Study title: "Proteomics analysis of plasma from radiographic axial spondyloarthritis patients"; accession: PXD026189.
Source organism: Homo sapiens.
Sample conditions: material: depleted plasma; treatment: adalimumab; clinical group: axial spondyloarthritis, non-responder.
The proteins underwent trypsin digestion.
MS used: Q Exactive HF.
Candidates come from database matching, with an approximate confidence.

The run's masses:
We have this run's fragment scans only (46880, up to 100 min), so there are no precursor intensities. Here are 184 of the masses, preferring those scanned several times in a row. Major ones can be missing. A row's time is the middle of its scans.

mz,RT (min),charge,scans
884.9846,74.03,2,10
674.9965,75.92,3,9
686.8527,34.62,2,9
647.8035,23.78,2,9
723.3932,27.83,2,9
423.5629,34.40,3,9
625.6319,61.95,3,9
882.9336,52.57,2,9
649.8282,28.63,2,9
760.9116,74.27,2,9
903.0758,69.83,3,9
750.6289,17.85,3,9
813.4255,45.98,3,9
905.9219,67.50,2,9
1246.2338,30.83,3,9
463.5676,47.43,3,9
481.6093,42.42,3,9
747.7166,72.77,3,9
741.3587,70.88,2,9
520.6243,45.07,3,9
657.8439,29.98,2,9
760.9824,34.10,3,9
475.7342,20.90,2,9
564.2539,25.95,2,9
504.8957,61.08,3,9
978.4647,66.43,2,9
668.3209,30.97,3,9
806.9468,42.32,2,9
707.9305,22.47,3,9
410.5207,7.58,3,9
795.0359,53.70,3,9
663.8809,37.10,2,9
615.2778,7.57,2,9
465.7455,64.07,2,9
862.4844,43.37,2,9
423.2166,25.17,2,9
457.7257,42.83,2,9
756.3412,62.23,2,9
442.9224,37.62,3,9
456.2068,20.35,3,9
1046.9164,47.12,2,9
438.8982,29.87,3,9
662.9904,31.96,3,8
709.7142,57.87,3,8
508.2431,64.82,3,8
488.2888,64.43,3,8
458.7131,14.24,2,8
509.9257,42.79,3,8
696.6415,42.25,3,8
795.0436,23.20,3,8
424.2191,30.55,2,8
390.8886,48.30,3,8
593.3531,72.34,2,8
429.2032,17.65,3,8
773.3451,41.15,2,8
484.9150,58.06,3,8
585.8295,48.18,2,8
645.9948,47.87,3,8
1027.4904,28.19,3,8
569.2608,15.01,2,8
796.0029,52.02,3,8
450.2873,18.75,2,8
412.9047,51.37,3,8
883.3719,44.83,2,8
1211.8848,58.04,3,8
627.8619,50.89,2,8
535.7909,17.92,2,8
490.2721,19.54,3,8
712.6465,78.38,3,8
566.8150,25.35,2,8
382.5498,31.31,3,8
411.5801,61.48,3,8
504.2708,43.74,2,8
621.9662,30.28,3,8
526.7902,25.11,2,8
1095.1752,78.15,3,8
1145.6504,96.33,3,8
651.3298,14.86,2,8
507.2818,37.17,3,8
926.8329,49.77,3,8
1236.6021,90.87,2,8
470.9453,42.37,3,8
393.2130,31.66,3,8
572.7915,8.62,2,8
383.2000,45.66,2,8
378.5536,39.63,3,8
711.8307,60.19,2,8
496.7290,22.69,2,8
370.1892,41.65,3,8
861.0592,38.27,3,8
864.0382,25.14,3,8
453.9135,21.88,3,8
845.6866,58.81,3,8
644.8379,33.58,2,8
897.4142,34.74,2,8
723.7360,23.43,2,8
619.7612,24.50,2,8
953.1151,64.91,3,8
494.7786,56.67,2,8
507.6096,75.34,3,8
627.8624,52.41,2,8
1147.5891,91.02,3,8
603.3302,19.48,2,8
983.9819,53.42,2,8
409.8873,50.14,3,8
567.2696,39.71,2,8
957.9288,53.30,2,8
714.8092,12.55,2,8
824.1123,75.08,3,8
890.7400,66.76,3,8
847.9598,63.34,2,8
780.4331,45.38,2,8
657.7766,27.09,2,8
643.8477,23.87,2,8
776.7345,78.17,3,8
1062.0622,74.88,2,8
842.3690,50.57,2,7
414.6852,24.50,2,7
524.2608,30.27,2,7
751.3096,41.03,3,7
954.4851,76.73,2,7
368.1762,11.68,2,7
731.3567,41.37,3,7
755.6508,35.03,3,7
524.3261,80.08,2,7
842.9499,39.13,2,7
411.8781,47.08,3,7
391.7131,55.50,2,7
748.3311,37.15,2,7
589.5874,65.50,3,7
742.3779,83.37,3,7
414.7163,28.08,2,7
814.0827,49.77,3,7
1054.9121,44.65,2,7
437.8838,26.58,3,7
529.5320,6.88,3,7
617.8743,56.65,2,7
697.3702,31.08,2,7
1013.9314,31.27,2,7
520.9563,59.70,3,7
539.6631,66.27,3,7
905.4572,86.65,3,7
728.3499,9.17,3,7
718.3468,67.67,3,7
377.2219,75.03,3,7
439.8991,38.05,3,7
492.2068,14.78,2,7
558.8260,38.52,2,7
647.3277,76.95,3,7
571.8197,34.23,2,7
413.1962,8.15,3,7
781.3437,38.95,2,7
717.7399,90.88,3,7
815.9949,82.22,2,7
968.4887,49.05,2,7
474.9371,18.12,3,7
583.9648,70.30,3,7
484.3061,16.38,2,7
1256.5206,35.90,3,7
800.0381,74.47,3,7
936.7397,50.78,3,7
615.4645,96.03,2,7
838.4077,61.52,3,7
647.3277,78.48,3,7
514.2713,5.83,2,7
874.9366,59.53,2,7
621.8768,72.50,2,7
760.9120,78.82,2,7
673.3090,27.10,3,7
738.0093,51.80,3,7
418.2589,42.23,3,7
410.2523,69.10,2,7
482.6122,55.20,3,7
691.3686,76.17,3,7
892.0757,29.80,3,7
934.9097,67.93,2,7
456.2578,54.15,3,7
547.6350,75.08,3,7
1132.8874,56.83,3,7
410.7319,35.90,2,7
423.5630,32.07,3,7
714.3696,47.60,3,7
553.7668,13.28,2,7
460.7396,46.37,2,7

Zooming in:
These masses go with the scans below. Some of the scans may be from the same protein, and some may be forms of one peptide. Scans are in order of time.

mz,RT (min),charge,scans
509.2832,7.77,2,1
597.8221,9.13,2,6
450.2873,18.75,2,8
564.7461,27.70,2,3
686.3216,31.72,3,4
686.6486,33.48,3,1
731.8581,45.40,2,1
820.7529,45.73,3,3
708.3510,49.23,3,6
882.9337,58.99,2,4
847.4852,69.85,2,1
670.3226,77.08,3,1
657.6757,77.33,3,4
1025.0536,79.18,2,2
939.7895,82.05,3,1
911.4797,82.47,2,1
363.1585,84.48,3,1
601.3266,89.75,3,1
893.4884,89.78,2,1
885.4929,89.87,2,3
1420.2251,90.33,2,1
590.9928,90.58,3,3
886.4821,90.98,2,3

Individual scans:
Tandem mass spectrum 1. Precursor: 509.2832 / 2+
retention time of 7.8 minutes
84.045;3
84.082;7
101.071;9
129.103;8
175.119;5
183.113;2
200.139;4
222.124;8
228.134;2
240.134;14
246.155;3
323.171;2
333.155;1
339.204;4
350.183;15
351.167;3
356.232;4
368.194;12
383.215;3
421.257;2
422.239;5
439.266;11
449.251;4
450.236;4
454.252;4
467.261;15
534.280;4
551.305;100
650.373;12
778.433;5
ID: [Gln->pyro-Glu]-QKQVPAHAR (99%)
Protein: Complement factor B (CFB, P00751)
Assignments: a1 = 84.045; imm. K-NH3 = 84.082; imm. Q = 101.071; y1 = 175.119; QV-CO internal = 200.139; b2-H2O = 222.124; QV internal = 228.134; b2 = 240.134; y2 = 246.155; b3-H2O = 350.183; b3-NH3 = 351.167; KQV internal = 356.232; b3 = 368.194; y3 = 383.215; a4 = 439.266; b4-H2O = 449.251; b4-NH3 = 450.236; y4 = 454.252; b4 = 467.261; y5-NH3 = 534.280; y5 = 551.305; y6 = 650.373; y7 = 778.433

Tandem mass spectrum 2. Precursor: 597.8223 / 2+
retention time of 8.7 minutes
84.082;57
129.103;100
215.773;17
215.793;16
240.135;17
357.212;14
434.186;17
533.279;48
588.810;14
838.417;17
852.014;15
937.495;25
ID: KEVYIKN[Deamidated]GDK (85%)
Protein: Complement factor B (CFB, P00751)
Assignments: imm. K-NH3 = 84.082; y1-H2O = 129.103; b2-H2O = 240.135; b3 = 357.212; y4 = 434.186; parent-H2O++ = 588.810; y7 = 838.417; y8 = 937.495

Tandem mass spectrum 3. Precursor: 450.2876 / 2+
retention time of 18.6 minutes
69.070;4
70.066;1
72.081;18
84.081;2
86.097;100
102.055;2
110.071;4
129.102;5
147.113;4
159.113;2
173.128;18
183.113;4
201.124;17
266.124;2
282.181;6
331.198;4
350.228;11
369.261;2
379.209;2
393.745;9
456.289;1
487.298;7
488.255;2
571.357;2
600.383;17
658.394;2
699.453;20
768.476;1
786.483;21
ID: ISVIRPSK (99%)
Protein: Complement factor B (CFB, P00751)
Assignments: imm. P = 70.066; imm. V = 72.081; imm. K-NH3 = 84.081; imm. L/I = 86.097; y1-H2O = 129.102; y1 = 147.113; a2 = 173.128; b2-H2O = 183.113; b2 = 201.124; b3-H2O = 282.181; y3 = 331.198; y6++ = 350.228; VIR internal = 369.261; y7++ = 393.745; SVIR internal = 456.289; y4 = 487.298; y5 = 600.383; y6 = 699.453; y7-H2O = 768.476; y7 = 786.483

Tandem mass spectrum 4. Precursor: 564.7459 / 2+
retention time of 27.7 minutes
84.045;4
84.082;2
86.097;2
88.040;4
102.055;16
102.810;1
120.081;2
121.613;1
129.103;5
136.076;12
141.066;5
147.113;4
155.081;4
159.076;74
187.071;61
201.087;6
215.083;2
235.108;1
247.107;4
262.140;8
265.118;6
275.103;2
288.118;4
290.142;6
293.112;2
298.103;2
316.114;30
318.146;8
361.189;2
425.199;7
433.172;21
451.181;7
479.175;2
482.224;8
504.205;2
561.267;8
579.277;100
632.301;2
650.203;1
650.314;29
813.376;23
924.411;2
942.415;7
ID: DAQ[Deamidated]YAPGYDK (99%)
Protein: Complement factor B (CFB, P00751)
Assignments: imm. K-NH3 = 84.082; a1 = 88.040; y1-H2O = 129.103; imm. Y = 136.076; y1 = 147.113; PG internal = 155.081; a2 = 159.076; b2 = 187.071; AQ[Deamidated] internal = 201.087; YA internal = 235.108; y2 = 262.140; Q[Deamidated]Y-CO internal = 265.118; a3 = 288.118; y5++ = 290.142; Q[Deamidated]Y internal = 293.112; b3-H2O = 298.103; b3 = 316.114; PGY internal = 318.146; y3 = 425.199; PGYD internal = 433.172; a4 = 451.181; b4 = 479.175; y4 = 482.224; y5-H2O = 561.267; y5 = 579.277; y6-H2O = 632.301; y6 = 650.314; y7 = 813.376; y8-H2O = 924.411; y8 = 942.415

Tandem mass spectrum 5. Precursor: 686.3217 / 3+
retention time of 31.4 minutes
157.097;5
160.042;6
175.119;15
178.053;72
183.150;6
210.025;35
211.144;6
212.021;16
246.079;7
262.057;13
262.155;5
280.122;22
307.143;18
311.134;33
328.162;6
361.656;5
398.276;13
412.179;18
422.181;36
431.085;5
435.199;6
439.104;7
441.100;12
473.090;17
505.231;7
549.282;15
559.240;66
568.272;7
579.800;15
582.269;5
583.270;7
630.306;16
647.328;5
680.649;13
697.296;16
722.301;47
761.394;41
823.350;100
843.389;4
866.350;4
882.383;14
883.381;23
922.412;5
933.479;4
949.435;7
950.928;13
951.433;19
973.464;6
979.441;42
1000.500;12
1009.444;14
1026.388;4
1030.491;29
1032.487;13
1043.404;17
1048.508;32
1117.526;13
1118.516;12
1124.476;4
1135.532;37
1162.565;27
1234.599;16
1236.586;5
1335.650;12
ID: VGSQYRLEDSVTYHC[Carbamidomethyl]SR (99%)
Protein: Complement factor B (CFB, P00751)
Assignments: b2 = 157.097; y1 = 175.119; y2 = 262.155; y4++ = 280.122; y5++ = 361.656; y6++ = 412.179; y3 = 422.181; y8++ = 505.231; y4 = 559.240; b10++ = 568.272; parent-NH3+++ = 680.649; y5 = 722.301; y6 = 823.350; y13++ = 843.389; y7 = 922.412; b8 = 933.479; y15++ = 950.928; y15++ isotope = 951.433; y16++ = 979.441; y8 = 1009.444; b9-H2O = 1030.491; b9 = 1048.508; b10-H2O = 1117.526; b10-NH3 = 1118.516; y9 = 1124.476; b10 = 1135.532; b11 = 1234.599; b12 = 1335.650

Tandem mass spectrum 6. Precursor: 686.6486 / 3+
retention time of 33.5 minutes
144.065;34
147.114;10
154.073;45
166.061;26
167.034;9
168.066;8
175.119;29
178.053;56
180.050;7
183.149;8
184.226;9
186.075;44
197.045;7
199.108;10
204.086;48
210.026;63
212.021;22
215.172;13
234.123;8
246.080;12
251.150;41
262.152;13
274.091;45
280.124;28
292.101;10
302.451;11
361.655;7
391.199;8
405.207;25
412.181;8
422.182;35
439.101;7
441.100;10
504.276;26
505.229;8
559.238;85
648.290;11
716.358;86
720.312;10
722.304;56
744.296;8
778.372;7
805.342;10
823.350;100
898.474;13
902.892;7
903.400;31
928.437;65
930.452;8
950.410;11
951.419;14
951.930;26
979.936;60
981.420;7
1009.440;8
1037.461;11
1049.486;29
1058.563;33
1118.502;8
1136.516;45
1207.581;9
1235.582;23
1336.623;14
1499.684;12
Relative to scan 5, the neutral mass is about 0.98 Da heavier. Shared peaks include scan 5's y4, y4++, y5, y5++, y6, y6++, y8 and y8++. Moved by the same mass, divided by the ion's charge: scan 5's b9 to 1049.486, b10 to 1136.516, b11 to 1235.582, b12 to 1336.623, y15++ to 951.419.
ID: VGSQ[Deamidated]YRLEDSVTYHC[Carbamidomethyl]SR (85%)
Protein: Complement factor B (CFB, P00751)
Assignments: y1 = 175.119; y2 = 262.152; y4++ = 280.124; y5++ = 361.655; y6++ = 412.181; y3 = 422.182; y8++ = 505.229; y4 = 559.238; y5 = 722.304; y6-H2O = 805.342; y6 = 823.350; y15++ = 951.419; y16++ = 979.936; y8 = 1009.440; b9 = 1049.486; b10-H2O = 1118.502; b10 = 1136.516; b11 = 1235.582; b12 = 1336.623; b13 = 1499.684

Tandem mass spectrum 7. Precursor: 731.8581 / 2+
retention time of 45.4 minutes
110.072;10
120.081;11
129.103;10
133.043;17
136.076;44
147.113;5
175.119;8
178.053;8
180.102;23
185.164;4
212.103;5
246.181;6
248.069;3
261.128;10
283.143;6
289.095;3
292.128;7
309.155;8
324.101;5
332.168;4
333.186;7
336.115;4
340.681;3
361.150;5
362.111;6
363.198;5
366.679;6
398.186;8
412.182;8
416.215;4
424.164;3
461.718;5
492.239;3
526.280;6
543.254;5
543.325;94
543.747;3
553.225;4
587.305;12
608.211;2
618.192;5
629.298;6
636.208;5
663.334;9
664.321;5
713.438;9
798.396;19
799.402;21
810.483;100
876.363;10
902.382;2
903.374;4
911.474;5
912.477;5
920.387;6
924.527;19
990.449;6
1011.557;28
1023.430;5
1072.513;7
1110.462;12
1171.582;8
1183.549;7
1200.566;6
ID: AGYC[Carbamidomethyl]SNPGIPIGTR (99%)
Protein: Complement factor B (CFB, P00751)
Assignments: imm. C(cam) = 133.043; imm. Y = 136.076; y1 = 175.119; NP internal = 212.103; C[Carbamidomethyl]S internal = 248.069; b3 = 292.128; YC[Carbamidomethyl] internal = 324.101; y3 = 333.186; C[Carbamidomethyl]SN internal = 362.111; y5 = 543.325; b6-NH3 = 636.208; y7 = 713.438; y8 = 810.483; b9-H2O = 902.382; b9-NH3 = 903.374; b9 = 920.387; y9 = 924.527; y10 = 1011.557; y11 = 1171.582

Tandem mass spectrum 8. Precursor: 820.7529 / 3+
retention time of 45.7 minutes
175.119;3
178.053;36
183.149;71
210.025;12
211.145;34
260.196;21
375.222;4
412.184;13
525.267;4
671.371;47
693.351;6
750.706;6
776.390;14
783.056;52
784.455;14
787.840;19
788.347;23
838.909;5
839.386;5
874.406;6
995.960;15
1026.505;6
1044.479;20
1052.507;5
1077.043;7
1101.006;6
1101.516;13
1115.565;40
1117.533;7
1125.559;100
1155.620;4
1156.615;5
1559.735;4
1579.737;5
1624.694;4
ID: LPPTTTC[Carbamidomethyl]QQQKEELLPAQDIK, carrying a sodium ion in place of a proton (+21.982 Da) at an undetermined site (40%)
Protein: Complement factor B (CFB, P00751), if the peptide is right
Assignments: a2 = 183.149; b2 = 211.145; y2 = 260.196; y3 = 375.222; PAQD internal = 412.184; PAQDI internal = 525.267; y6 = 671.371; y19+++ = 750.706; y20+++ = 783.056; y7 = 784.455; b14++ = 838.909; y17++ = 1026.505; y18++ = 1077.043; y19++ = 1125.559

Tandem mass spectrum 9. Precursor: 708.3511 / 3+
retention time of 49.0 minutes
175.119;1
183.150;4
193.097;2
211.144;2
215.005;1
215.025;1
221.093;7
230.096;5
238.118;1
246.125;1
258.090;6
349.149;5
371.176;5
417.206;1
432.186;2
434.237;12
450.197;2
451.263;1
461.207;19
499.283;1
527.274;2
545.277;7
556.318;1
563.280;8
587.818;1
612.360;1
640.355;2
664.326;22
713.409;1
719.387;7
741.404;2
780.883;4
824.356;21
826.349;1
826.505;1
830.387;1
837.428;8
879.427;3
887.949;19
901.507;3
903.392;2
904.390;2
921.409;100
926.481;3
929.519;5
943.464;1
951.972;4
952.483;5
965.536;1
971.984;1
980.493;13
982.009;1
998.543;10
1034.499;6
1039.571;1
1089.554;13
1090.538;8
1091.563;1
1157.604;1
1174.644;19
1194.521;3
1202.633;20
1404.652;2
ID: YGQTIRPIC[Carbamidomethyl]LPC[Carbamidomethyl]TEGTTR (99%)
Protein: Complement factor B (CFB, P00751)
Assignments: y1 = 175.119; PI-CO internal = 183.150; a2 = 193.097; PI internal = 211.144; b2 = 221.093; PC[Carbamidomethyl]-CO internal = 230.096; PC[Carbamidomethyl] internal = 258.090; b3 = 349.149; PIC[Carbamidomethyl] internal = 371.176; y4-NH3 = 417.206; b4-H2O = 432.186; y4 = 434.237; b4 = 450.197; y8++ = 461.207; RPIC[Carbamidomethyl] internal = 527.274; b9++ = 545.277; b5 = 563.280; y6 = 664.326; b6 = 719.387; b13++ = 780.883; y7 = 824.356; y14++ = 837.428; y15-NH3++ = 879.427; y15++ = 887.949; y8-H2O = 903.392; y8-NH3 = 904.390; y8 = 921.409; b8 = 929.519; y16-NH3++ = 943.464; y16++ = 951.972; y17-NH3++ = 971.984; y17++ = 980.493; y9 = 1034.499; b9 = 1089.554; a10 = 1174.644; y10 = 1194.521; b10 = 1202.633; y12 = 1404.652

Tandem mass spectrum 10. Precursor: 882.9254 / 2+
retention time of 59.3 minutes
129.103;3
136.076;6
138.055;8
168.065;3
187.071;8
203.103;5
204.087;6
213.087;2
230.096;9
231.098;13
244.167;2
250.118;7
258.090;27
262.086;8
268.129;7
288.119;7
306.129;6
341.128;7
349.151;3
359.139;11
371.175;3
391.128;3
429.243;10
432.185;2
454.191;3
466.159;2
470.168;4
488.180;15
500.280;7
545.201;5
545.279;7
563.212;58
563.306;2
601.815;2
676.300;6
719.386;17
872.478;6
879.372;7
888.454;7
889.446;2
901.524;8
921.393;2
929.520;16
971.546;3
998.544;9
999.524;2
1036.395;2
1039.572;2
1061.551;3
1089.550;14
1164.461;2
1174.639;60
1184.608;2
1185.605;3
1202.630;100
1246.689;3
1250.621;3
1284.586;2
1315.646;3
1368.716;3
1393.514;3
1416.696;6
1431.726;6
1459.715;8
Against scan 9, this peptide measures about 358.20 Da lighter. Shared peaks include that scan's b3, b6, b8, b9, b9++ and b10. Moved by the same mass: that scan's y6 to 306.129 (y3 here), y7 to 466.159 (y4 here), y8 to 563.212 (y5 here), y9 to 676.300 (y6 here).
ID: YGQTIRPIC[Carbamidomethyl]LPC[Carbamidomethyl]TEG (99%)
Protein: Complement factor B (CFB, P00751)
Assignments: imm. Y = 136.076; y2-H2O = 187.071; TE-CO internal = 203.103; TE-H2O internal = 213.087; PC[Carbamidomethyl]-CO internal = 230.096; TE internal = 231.098; PC[Carbamidomethyl] internal = 258.090; C[Carbamidomethyl]T internal = 262.086; y3-H2O = 288.119; y3 = 306.129; PC[Carbamidomethyl]T-H2O internal = 341.128; b3 = 349.151; PC[Carbamidomethyl]T internal = 359.139; PIC[Carbamidomethyl] internal = 371.175; C[Carbamidomethyl]TE internal = 391.128; b4-H2O = 432.185; y4 = 466.159; PC[Carbamidomethyl]TE internal = 488.180; y5-H2O = 545.201; b9++ = 545.279; y5 = 563.212; b10++ = 601.815; y6 = 676.300; b6 = 719.386; a8 = 901.524; b8 = 929.520; a9 = 1061.551; b9 = 1089.550; a10 = 1174.639; b10-NH3 = 1185.605; b10 = 1202.630; y11 = 1315.646; y12 = 1416.696; a12 = 1431.726; b12 = 1459.715

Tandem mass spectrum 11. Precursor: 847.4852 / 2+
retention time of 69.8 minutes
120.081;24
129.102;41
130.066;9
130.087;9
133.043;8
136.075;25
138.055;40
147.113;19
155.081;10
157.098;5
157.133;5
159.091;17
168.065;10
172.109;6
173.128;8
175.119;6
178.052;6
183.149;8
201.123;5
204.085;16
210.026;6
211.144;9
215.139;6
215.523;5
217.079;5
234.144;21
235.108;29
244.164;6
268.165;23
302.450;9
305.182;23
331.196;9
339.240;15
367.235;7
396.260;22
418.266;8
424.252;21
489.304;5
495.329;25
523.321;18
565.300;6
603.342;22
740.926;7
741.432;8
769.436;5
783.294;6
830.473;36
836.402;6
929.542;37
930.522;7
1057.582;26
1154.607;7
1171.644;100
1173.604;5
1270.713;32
ID: GVGPLVNQVNINALASK (99%)
Protein: Complement factor B (CFB, P00751)
Assignments: a2 = 129.102; y1-NH3 = 130.087; y1 = 147.113; GP internal = 155.081; b2 = 157.098; PL-CO internal = 183.149; PL internal = 211.144; y2 = 234.144; GPL internal = 268.165; y3 = 305.182; VGPL internal = 367.235; a5 = 396.260; y4 = 418.266; b5 = 424.252; y5 = 489.304; a6 = 495.329; b6 = 523.321; y6 = 603.342; y14++ = 740.926; y14++ isotope = 741.432; y15++ = 769.436; y8 = 830.473; y9 = 929.542; y11-NH3 = 1154.607; y11 = 1171.644; y12 = 1270.713

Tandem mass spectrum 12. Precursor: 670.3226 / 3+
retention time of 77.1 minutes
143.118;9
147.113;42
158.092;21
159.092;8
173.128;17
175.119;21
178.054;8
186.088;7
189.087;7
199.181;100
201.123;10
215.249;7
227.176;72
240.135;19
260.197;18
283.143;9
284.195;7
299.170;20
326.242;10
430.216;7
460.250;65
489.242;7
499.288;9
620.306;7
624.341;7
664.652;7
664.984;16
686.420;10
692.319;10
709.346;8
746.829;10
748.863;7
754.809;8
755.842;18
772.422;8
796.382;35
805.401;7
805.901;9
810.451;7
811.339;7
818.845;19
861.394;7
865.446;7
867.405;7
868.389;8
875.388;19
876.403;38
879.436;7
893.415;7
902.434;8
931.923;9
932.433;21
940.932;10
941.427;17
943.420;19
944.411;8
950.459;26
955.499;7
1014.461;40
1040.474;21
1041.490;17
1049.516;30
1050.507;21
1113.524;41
ID: KEAGIPEFYDYDVALIK plus a calcium ion in place of two protons (+37.947 Da), site not determined (35%)
Protein: Complement factor B (CFB, P00751), if the peptide is right
Assignments: y1 = 147.113; b2-H2O = 240.135; y2 = 260.197; VAL internal = 284.195; y7++ = 430.216; b5 = 499.288; parent-NH3+++ = 664.652; parent-NH3+++ isotope = 664.984; y12++ = 755.842; b14++ = 818.845; y15-H2O++ = 867.405; b15++ = 875.388; b16++ = 931.923; y16++ = 940.932; y16++ isotope = 941.427

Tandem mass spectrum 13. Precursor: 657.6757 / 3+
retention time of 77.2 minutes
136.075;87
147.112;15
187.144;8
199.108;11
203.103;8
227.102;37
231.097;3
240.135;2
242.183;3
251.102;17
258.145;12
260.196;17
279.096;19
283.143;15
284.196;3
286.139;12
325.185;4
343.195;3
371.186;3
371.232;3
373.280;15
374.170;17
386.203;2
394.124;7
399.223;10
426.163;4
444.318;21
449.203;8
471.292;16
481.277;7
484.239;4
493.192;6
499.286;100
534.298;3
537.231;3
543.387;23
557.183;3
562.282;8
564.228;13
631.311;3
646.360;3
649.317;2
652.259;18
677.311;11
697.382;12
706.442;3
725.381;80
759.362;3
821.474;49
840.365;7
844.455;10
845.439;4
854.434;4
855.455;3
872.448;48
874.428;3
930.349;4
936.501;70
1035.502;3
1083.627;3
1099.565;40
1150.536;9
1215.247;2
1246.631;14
ID: KEAGIPEFYDYDVALIK (99%)
Protein: Complement factor B (CFB, P00751)
Assignments: imm. Y = 136.075; y1 = 147.112; y3++ = 187.144; PE-CO internal = 199.108; PE internal = 227.102; b2-H2O = 240.135; YD-CO internal = 251.102; b2 = 258.145; y2 = 260.196; YD internal = 279.096; VAL internal = 284.196; DVA internal = 286.139; y3 = 373.280; PEF internal = 374.170; b4 = 386.203; DYD internal = 394.124; DVAL internal = 399.223; FYD internal = 426.163; y4 = 444.318; YDVA internal = 449.203; a5 = 471.292; b5-H2O = 481.277; DYDV internal = 493.192; b5 = 499.286; PEFY internal = 537.231; y5 = 543.387; YDYD internal = 557.183; PEFYD internal = 652.259; a7 = 697.382; b7 = 725.381; y7 = 821.474; a8 = 844.455; b8-H2O = 854.434; b8 = 872.448; y8 = 936.501; b9 = 1035.502; y9 = 1099.565; b10 = 1150.536; y10 = 1246.631

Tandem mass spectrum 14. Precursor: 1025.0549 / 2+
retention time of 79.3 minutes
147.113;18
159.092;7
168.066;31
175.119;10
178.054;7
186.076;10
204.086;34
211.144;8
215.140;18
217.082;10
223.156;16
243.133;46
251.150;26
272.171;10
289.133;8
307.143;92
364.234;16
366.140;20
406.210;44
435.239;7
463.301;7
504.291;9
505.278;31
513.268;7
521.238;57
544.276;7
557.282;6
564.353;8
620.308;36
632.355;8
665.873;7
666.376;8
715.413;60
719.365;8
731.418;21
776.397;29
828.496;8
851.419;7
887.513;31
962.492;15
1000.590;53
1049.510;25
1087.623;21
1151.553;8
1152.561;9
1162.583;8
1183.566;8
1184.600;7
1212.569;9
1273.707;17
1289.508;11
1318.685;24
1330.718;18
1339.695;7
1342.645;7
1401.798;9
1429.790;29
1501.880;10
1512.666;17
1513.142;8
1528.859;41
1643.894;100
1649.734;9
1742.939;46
ID: SRFIQVGVISWGVVDVC[Carbamidomethyl]K (99%)
Protein: Complement factor B (CFB, P00751)
Assignments: y1 = 147.113; imm. W = 159.092; y2-H2O = 289.133; y2 = 307.143; y3 = 406.210; b4 = 504.291; y4 = 521.238; y5 = 620.308; b5 = 632.355; b12++ = 665.873; b12++ isotope = 666.376; b13++ = 715.413; y6 = 719.365; b6 = 731.418; y7 = 776.397; b8 = 887.513; y8 = 962.492; b9 = 1000.590; y9 = 1049.510; b10 = 1087.623; y10 = 1162.583; b11 = 1273.707; y12 = 1318.685; b12 = 1330.718; a13 = 1401.798; b13 = 1429.790; b14 = 1528.859; b15 = 1643.894; b16 = 1742.939

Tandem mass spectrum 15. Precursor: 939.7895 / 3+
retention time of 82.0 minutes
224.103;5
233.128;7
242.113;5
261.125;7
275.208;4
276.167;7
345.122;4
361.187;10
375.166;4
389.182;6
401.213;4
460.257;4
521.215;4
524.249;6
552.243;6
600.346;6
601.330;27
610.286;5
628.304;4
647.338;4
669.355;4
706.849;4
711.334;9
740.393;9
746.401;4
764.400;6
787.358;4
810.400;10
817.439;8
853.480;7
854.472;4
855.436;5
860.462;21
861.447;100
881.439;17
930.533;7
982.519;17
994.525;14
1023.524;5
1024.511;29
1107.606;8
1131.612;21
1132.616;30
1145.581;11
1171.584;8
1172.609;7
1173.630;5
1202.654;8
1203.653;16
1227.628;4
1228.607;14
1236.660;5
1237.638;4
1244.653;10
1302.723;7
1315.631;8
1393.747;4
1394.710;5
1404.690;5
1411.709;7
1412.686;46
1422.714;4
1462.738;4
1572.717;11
ID: LLQEGQALEYVC[Carbamidomethyl]PSGFYPYPVQ[Deamidated]TR with an M+1 precursor (90%)
Protein: Complement factor B (CFB, P00751)
Assignments: PSG-H2O internal = 224.103; YP-CO internal = 233.128; PSG internal = 242.113; YP internal = 261.125; y2 = 276.167; C[Carbamidomethyl]PS internal = 345.122; PSGF internal = 389.182; PSGFY internal = 552.243; y5 = 601.330; b6 = 669.355; y12++ = 706.849; b7 = 740.393; y6 = 764.400; b8 = 853.480; y7 = 861.447; b9 = 982.519; y8 = 1024.511; b10 = 1145.581; y9 = 1171.584; b11-NH3 = 1227.628; y10 = 1228.607; b11 = 1244.653; y11 = 1315.631; b12 = 1404.690; y12 = 1412.686; y13 = 1572.717

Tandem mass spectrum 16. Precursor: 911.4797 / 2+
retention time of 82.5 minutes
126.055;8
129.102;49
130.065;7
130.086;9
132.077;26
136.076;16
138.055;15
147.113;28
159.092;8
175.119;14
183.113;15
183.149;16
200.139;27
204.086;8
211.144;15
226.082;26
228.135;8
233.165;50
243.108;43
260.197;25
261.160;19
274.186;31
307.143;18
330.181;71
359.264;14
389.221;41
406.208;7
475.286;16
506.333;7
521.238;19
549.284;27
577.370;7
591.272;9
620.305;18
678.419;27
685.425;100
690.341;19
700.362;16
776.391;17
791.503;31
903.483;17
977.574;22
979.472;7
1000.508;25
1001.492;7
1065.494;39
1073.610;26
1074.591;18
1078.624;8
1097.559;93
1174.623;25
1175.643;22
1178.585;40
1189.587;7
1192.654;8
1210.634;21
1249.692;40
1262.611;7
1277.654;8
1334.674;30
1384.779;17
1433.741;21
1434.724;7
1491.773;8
Relative to scan 14, the neutral mass is about 227.15 Da lighter. Shared peaks include scan 14's y1, y2, y3, y4, y5 and y7.
ID: FIQVGVISW[Oxidation]GVVDVC[Carbamidomethyl]K (75%)
Protein: Complement factor B (CFB, P00751), if the peptide is right
Assignments: y1-H2O = 129.102; y1-NH3 = 130.086; y1 = 147.113; imm. W = 159.092; a2 = 233.165; b2 = 261.160; y2 = 307.143; b3 = 389.221; y3 = 406.208; y4 = 521.238; y5 = 620.305; y7 = 776.391; y9 = 1065.494; y10 = 1178.585; y11 = 1277.654; y12 = 1334.674; y13 = 1433.741

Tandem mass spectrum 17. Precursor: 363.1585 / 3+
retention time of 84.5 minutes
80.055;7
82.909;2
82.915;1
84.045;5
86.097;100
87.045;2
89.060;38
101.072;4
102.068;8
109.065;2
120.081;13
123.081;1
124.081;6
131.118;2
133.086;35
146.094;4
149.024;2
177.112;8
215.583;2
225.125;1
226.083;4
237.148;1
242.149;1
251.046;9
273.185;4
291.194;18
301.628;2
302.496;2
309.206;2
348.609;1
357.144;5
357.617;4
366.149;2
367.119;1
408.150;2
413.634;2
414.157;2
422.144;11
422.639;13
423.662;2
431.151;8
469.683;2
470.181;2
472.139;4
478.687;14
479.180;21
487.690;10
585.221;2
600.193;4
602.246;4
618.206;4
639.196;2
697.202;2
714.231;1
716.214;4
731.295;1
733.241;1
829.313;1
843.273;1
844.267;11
ID: LQDEDLGFL and a calcium ion in place of two protons (+37.947 Da), position not fixed by the fragments (50%)
Protein: Complement factor B (CFB, P00751), if the peptide is right
Assignments: imm. E-H2O = 84.045; imm. L/I = 86.097; imm. Q = 101.072; imm. F = 120.081; b2-NH3 = 225.125; b2 = 242.149; y5 = 602.246; b5 = 639.196; y6 = 731.295

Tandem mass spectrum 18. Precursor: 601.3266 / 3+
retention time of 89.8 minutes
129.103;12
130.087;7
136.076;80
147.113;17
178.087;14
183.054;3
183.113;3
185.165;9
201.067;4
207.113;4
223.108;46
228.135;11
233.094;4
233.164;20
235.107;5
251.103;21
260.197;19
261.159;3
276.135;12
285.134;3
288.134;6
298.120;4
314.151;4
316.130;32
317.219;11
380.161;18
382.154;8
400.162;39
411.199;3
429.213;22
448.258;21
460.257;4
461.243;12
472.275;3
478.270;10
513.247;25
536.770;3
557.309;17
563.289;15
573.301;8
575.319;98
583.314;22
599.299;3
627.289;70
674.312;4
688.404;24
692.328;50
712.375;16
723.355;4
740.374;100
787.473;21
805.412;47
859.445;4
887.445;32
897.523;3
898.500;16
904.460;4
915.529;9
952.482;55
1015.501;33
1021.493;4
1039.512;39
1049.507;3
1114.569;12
ID: DFHINLFQVLPW[Dioxidation]LK (90%)
Protein: Complement factor B (CFB, P00751)
Assignments: y1-H2O = 129.103; y1-NH3 = 130.087; y1 = 147.113; IN internal = 228.135; LF-CO internal = 233.164; a2 = 235.107; y2 = 260.197; LF internal = 261.159; FQ internal = 276.135; FH internal = 285.134; PW[Dioxidation]-CO internal = 288.134; b5++ = 314.151; PW[Dioxidation] internal = 316.130; b3-H2O = 382.154; b3 = 400.162; LPW[Dioxidation] internal = 429.213; y3-H2O = 460.257; y3-NH3 = 461.243; y3 = 478.270; b4 = 513.247; y4-H2O = 557.309; y4 = 575.319; b5 = 627.289; y5 = 688.404; a6 = 712.375; b6 = 740.374; y6 = 787.473; a7 = 859.445; b7 = 887.445; y7-NH3 = 898.500; y7 = 915.529; b8 = 1015.501; b9 = 1114.569

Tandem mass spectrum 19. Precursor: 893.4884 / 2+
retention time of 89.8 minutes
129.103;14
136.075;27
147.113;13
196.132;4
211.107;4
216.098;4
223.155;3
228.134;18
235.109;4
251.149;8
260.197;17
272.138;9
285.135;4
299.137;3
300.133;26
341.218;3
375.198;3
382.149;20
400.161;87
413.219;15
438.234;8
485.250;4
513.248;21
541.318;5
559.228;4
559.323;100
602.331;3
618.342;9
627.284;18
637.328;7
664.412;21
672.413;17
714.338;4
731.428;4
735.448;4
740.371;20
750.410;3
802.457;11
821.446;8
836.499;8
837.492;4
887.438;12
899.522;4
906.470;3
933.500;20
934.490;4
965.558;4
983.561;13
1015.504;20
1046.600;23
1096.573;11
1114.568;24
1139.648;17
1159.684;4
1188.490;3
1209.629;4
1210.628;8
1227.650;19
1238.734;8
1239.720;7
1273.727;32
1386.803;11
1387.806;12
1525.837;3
Compared with scan 18, the neutral mass is about 16.00 Da lighter. The peaks in common include that scan's b4, b5, b6, b7, b8, b9, y1 and y2. Moved by the same mass: scan 18's y4 to 559.323, y5 to 672.413.
ID: DFHINLFQVLPW[Oxidation]LK (70%); DFHINLFQVLP[Oxidation]WLK (5%)
These differ only in where the modification sits.
Protein: Complement factor B (CFB, P00751), if the peptide is right
Assignments (top candidate): y1-H2O = 129.103; y1 = 147.113; HI-CO internal = 223.155; IN internal = 228.134; a2 = 235.109; HI internal = 251.149; y2 = 260.197; PW[Oxidation]-CO internal = 272.138; FH internal = 285.135; PW[Oxidation] internal = 300.133; INL internal = 341.218; b3-H2O = 382.149; b3 = 400.161; LPW[Oxidation] internal = 413.219; a4 = 485.250; b4 = 513.248; y4 = 559.323; b5 = 627.284; y5 = 672.413; b6 = 740.371; b7 = 887.438; b8 = 1015.504; y8 = 1046.600; b9 = 1114.568; y9 = 1159.684; b10-H2O = 1209.629; b10-NH3 = 1210.628; b10 = 1227.650; y10 = 1273.727; y11 = 1386.803; y11 isotope = 1387.806

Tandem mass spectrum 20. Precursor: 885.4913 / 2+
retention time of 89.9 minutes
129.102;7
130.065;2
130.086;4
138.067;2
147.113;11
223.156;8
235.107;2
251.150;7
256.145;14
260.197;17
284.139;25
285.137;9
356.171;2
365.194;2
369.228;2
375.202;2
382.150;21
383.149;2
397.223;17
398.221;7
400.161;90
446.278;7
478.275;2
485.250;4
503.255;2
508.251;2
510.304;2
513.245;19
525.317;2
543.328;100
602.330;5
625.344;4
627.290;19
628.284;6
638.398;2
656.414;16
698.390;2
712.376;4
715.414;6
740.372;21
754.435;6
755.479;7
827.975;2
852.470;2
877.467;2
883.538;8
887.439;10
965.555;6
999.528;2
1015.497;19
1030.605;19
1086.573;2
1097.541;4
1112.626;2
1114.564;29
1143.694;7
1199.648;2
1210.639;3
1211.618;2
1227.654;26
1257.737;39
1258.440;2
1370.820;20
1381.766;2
Relative to scan 18, the neutral mass is about 31.99 Da lighter. Recurring here: that scan's b4, b5, b6, b7, b8, b9, y1 and y2. Moved by the same mass: scan 18's y3 to 446.278, y4 to 543.328, y5 to 656.414, y6 to 755.479, y7 to 883.538.
ID: DFHINLFQVLPWLK (99%)
Protein: Complement factor B (CFB, P00751)
Assignments: y1-H2O = 129.102; y1-NH3 = 130.086; y1 = 147.113; HI-CO internal = 223.156; a2 = 235.107; HI internal = 251.150; PW-CO internal = 256.145; y2 = 260.197; PW internal = 284.139; FH internal = 285.137; HIN internal = 365.194; NLF internal = 375.202; b3-H2O = 382.150; LPW internal = 397.223; FHI internal = 398.221; b3 = 400.161; y3 = 446.278; HINL internal = 478.275; a4 = 485.250; b8++ = 508.251; LPWL internal = 510.304; b4 = 513.245; y4-H2O = 525.317; y4 = 543.328; b5 = 627.290; y5 = 656.414; a6 = 712.376; b6 = 740.372; y12++ = 754.435; y6 = 755.479; y13++ = 827.975; y7 = 883.538; b7 = 887.439; b8 = 1015.497; y8 = 1030.605; a9 = 1086.573; b9-NH3 = 1097.541; b9 = 1114.564; y9 = 1143.694; a10 = 1199.648; b10 = 1227.654; y10 = 1257.737; y11 = 1370.820

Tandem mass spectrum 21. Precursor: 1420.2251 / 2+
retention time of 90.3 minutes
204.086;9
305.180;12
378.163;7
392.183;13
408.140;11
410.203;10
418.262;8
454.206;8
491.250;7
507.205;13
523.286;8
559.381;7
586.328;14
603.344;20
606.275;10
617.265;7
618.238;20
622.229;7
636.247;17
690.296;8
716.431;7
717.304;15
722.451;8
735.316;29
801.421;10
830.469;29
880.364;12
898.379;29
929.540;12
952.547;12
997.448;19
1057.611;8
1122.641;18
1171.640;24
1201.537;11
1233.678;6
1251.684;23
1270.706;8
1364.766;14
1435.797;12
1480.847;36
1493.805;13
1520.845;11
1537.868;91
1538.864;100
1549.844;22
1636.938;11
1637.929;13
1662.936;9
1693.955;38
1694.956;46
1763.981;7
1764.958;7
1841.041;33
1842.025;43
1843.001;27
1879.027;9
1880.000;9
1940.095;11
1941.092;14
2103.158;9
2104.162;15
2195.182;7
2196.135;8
ID: EDYLDVYVFGVGPLVN[Deamidated]QVNINALASK with an M+1 precursor (85%)
Protein: Complement factor B (CFB, P00751)
Assignments: y3 = 305.180; DVY internal = 378.163; DYL internal = 392.183; b3 = 408.140; y4 = 418.262; YLDV internal = 491.250; DYLD internal = 507.205; y6-NH3 = 586.328; y6 = 603.344; b5-H2O = 618.238; b5 = 636.247; y7 = 716.431; b6-H2O = 717.304; b6 = 735.316; y8 = 830.469; b7-H2O = 880.364; b7 = 898.379; y9 = 929.540; b8 = 997.448; y10 = 1057.611; b10 = 1201.537; y15-H2O = 1520.845; y15 = 1538.864; y16 = 1637.929; y17 = 1694.956; y18 = 1842.025; y19 = 1941.092; y20 = 2104.162

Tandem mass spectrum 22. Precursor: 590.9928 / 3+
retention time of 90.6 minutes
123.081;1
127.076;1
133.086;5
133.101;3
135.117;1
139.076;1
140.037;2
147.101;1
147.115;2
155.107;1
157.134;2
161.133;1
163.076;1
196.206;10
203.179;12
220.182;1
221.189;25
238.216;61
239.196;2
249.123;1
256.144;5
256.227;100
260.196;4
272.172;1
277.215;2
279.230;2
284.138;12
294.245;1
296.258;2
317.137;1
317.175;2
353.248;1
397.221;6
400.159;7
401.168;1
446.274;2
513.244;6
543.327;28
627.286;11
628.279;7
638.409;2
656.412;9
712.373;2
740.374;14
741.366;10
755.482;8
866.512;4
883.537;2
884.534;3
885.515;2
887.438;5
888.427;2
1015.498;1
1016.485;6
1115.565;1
ID: DFHINLFQVLPWLK with an M+1 precursor (45%); DFHINLFQ[Deamidated]VLPWLK (40%)
A deamidated peptide is hard to tell from a heavier isotope of the unmodified one.
Protein: Complement factor B (CFB, P00751)
Assignments (top candidate): y1 = 147.115; y2 = 260.196; LPW internal = 397.221; b3 = 400.159; y3 = 446.274; b4 = 513.244; y4 = 543.327; b5 = 627.286; y5 = 656.412; a6 = 712.373; b6 = 740.374; y6 = 755.482; y7-NH3 = 866.512; y7 = 883.537; y7 isotope = 884.534; b7 = 887.438; b8 = 1015.498

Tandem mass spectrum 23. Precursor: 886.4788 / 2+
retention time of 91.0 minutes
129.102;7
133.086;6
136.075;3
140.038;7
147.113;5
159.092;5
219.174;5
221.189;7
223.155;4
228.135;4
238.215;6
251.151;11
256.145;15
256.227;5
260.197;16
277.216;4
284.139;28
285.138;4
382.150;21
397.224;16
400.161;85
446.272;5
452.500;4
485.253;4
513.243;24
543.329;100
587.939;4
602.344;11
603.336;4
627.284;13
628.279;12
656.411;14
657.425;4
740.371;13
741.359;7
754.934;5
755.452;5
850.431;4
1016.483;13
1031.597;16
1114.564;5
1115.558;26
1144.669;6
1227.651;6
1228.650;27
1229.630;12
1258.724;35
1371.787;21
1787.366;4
ID: DFHINLFQ[Deamidated]VLPWLK with an M+1 precursor (90%)
Protein: Complement factor B (CFB, P00751)
Assignments: y1-H2O = 129.102; y1 = 147.113; imm. W = 159.092; HI-CO internal = 223.155; IN internal = 228.135; HI internal = 251.151; PW-CO internal = 256.145; y2 = 260.197; PW internal = 284.139; b3-H2O = 382.150; LPW internal = 397.224; b3 = 400.161; y3 = 446.272; a4 = 485.253; b4 = 513.243; y4 = 543.329; b5 = 627.284; y5 = 656.411; b6 = 740.371; y12++ = 754.934; b8 = 1016.483; y8 = 1031.597; b9 = 1115.558; y9 = 1144.669; b10 = 1228.650; y10 = 1258.724; y11 = 1371.787

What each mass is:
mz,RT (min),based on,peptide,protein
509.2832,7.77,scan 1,[Gln->pyro-Glu]-QKQVPAHAR,CFB
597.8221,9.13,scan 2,KEVYIKN[Deamidated]GDK,CFB
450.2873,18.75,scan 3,ISVIRPSK,CFB
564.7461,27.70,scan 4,DAQ[Deamidated]YAPGYDK,CFB
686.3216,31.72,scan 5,VGSQYRLEDSVTYHC[Carbamidomethyl]SR,CFB
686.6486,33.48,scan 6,VGSQ[Deamidated]YRLEDSVTYHC[Carbamidomethyl]SR,CFB
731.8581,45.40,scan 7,AGYC[Carbamidomethyl]SNPGIPIGTR,CFB
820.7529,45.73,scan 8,"LPPTTTC[Carbamidomethyl]QQQKEELLPAQDIK, carrying a sodium ion in place of a proton (+21.982 Da) at an undetermined site (only a guess)","CFB, if the peptide is right"
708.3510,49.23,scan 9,YGQTIRPIC[Carbamidomethyl]LPC[Carbamidomethyl]TEGTTR,CFB
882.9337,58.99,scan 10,YGQTIRPIC[Carbamidomethyl]LPC[Carbamidomethyl]TEG,CFB
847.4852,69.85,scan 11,GVGPLVNQVNINALASK,CFB
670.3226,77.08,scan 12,KEAGIPEFYDYDVALIK with a calcium ion in place of two protons (+37.947 Da) (unlocalised) (only a guess),"CFB, if the peptide is right"
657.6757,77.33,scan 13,KEAGIPEFYDYDVALIK,CFB
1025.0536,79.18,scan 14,SRFIQVGVISWGVVDVC[Carbamidomethyl]K,CFB
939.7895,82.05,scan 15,LLQEGQALEYVC[Carbamidomethyl]PSGFYPYPVQ[Deamidated]TR with an M+1 precursor,CFB
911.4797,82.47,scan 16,FIQVGVISW[Oxidation]GVVDVC[Carbamidomethyl]K (uncertain),"CFB, if the peptide is right"
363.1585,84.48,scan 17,LQDEDLGFL with a calcium ion in place of two protons (+37.947 Da); the site is not settled (uncertain),"CFB, if the peptide is right"
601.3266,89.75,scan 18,DFHINLFQVLPW[Dioxidation]LK,CFB
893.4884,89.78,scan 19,DFHINLFQVLPW[Oxidation]LK (uncertain),"CFB, if the peptide is right"
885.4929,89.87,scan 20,DFHINLFQVLPWLK,CFB
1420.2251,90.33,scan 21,EDYLDVYVFGVGPLVN[Deamidated]QVNINALASK with an M+1 precursor,CFB
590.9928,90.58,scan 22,DFHINLFQVLPWLK with an M+1 precursor (uncertain),CFB
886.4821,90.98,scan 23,DFHINLFQ[Deamidated]VLPWLK with an M+1 precursor,CFB

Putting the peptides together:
- Scans 1, 2, 3, 4, 5, 6, 7, 9, 10, 11, 13, 14, 15, 18, 20, 21, 22 and 23: 14 peptides of Complement factor B (CFB, P00751). These scans cover residues 51-74, 162-175, 177-193, 420-445, 499-506, 565-581, 588-605, 643-652, 659-668, 709-726 and 731-753 of its 764 residues. Scans 8, 12, 16, 17 and 19 may belong here too.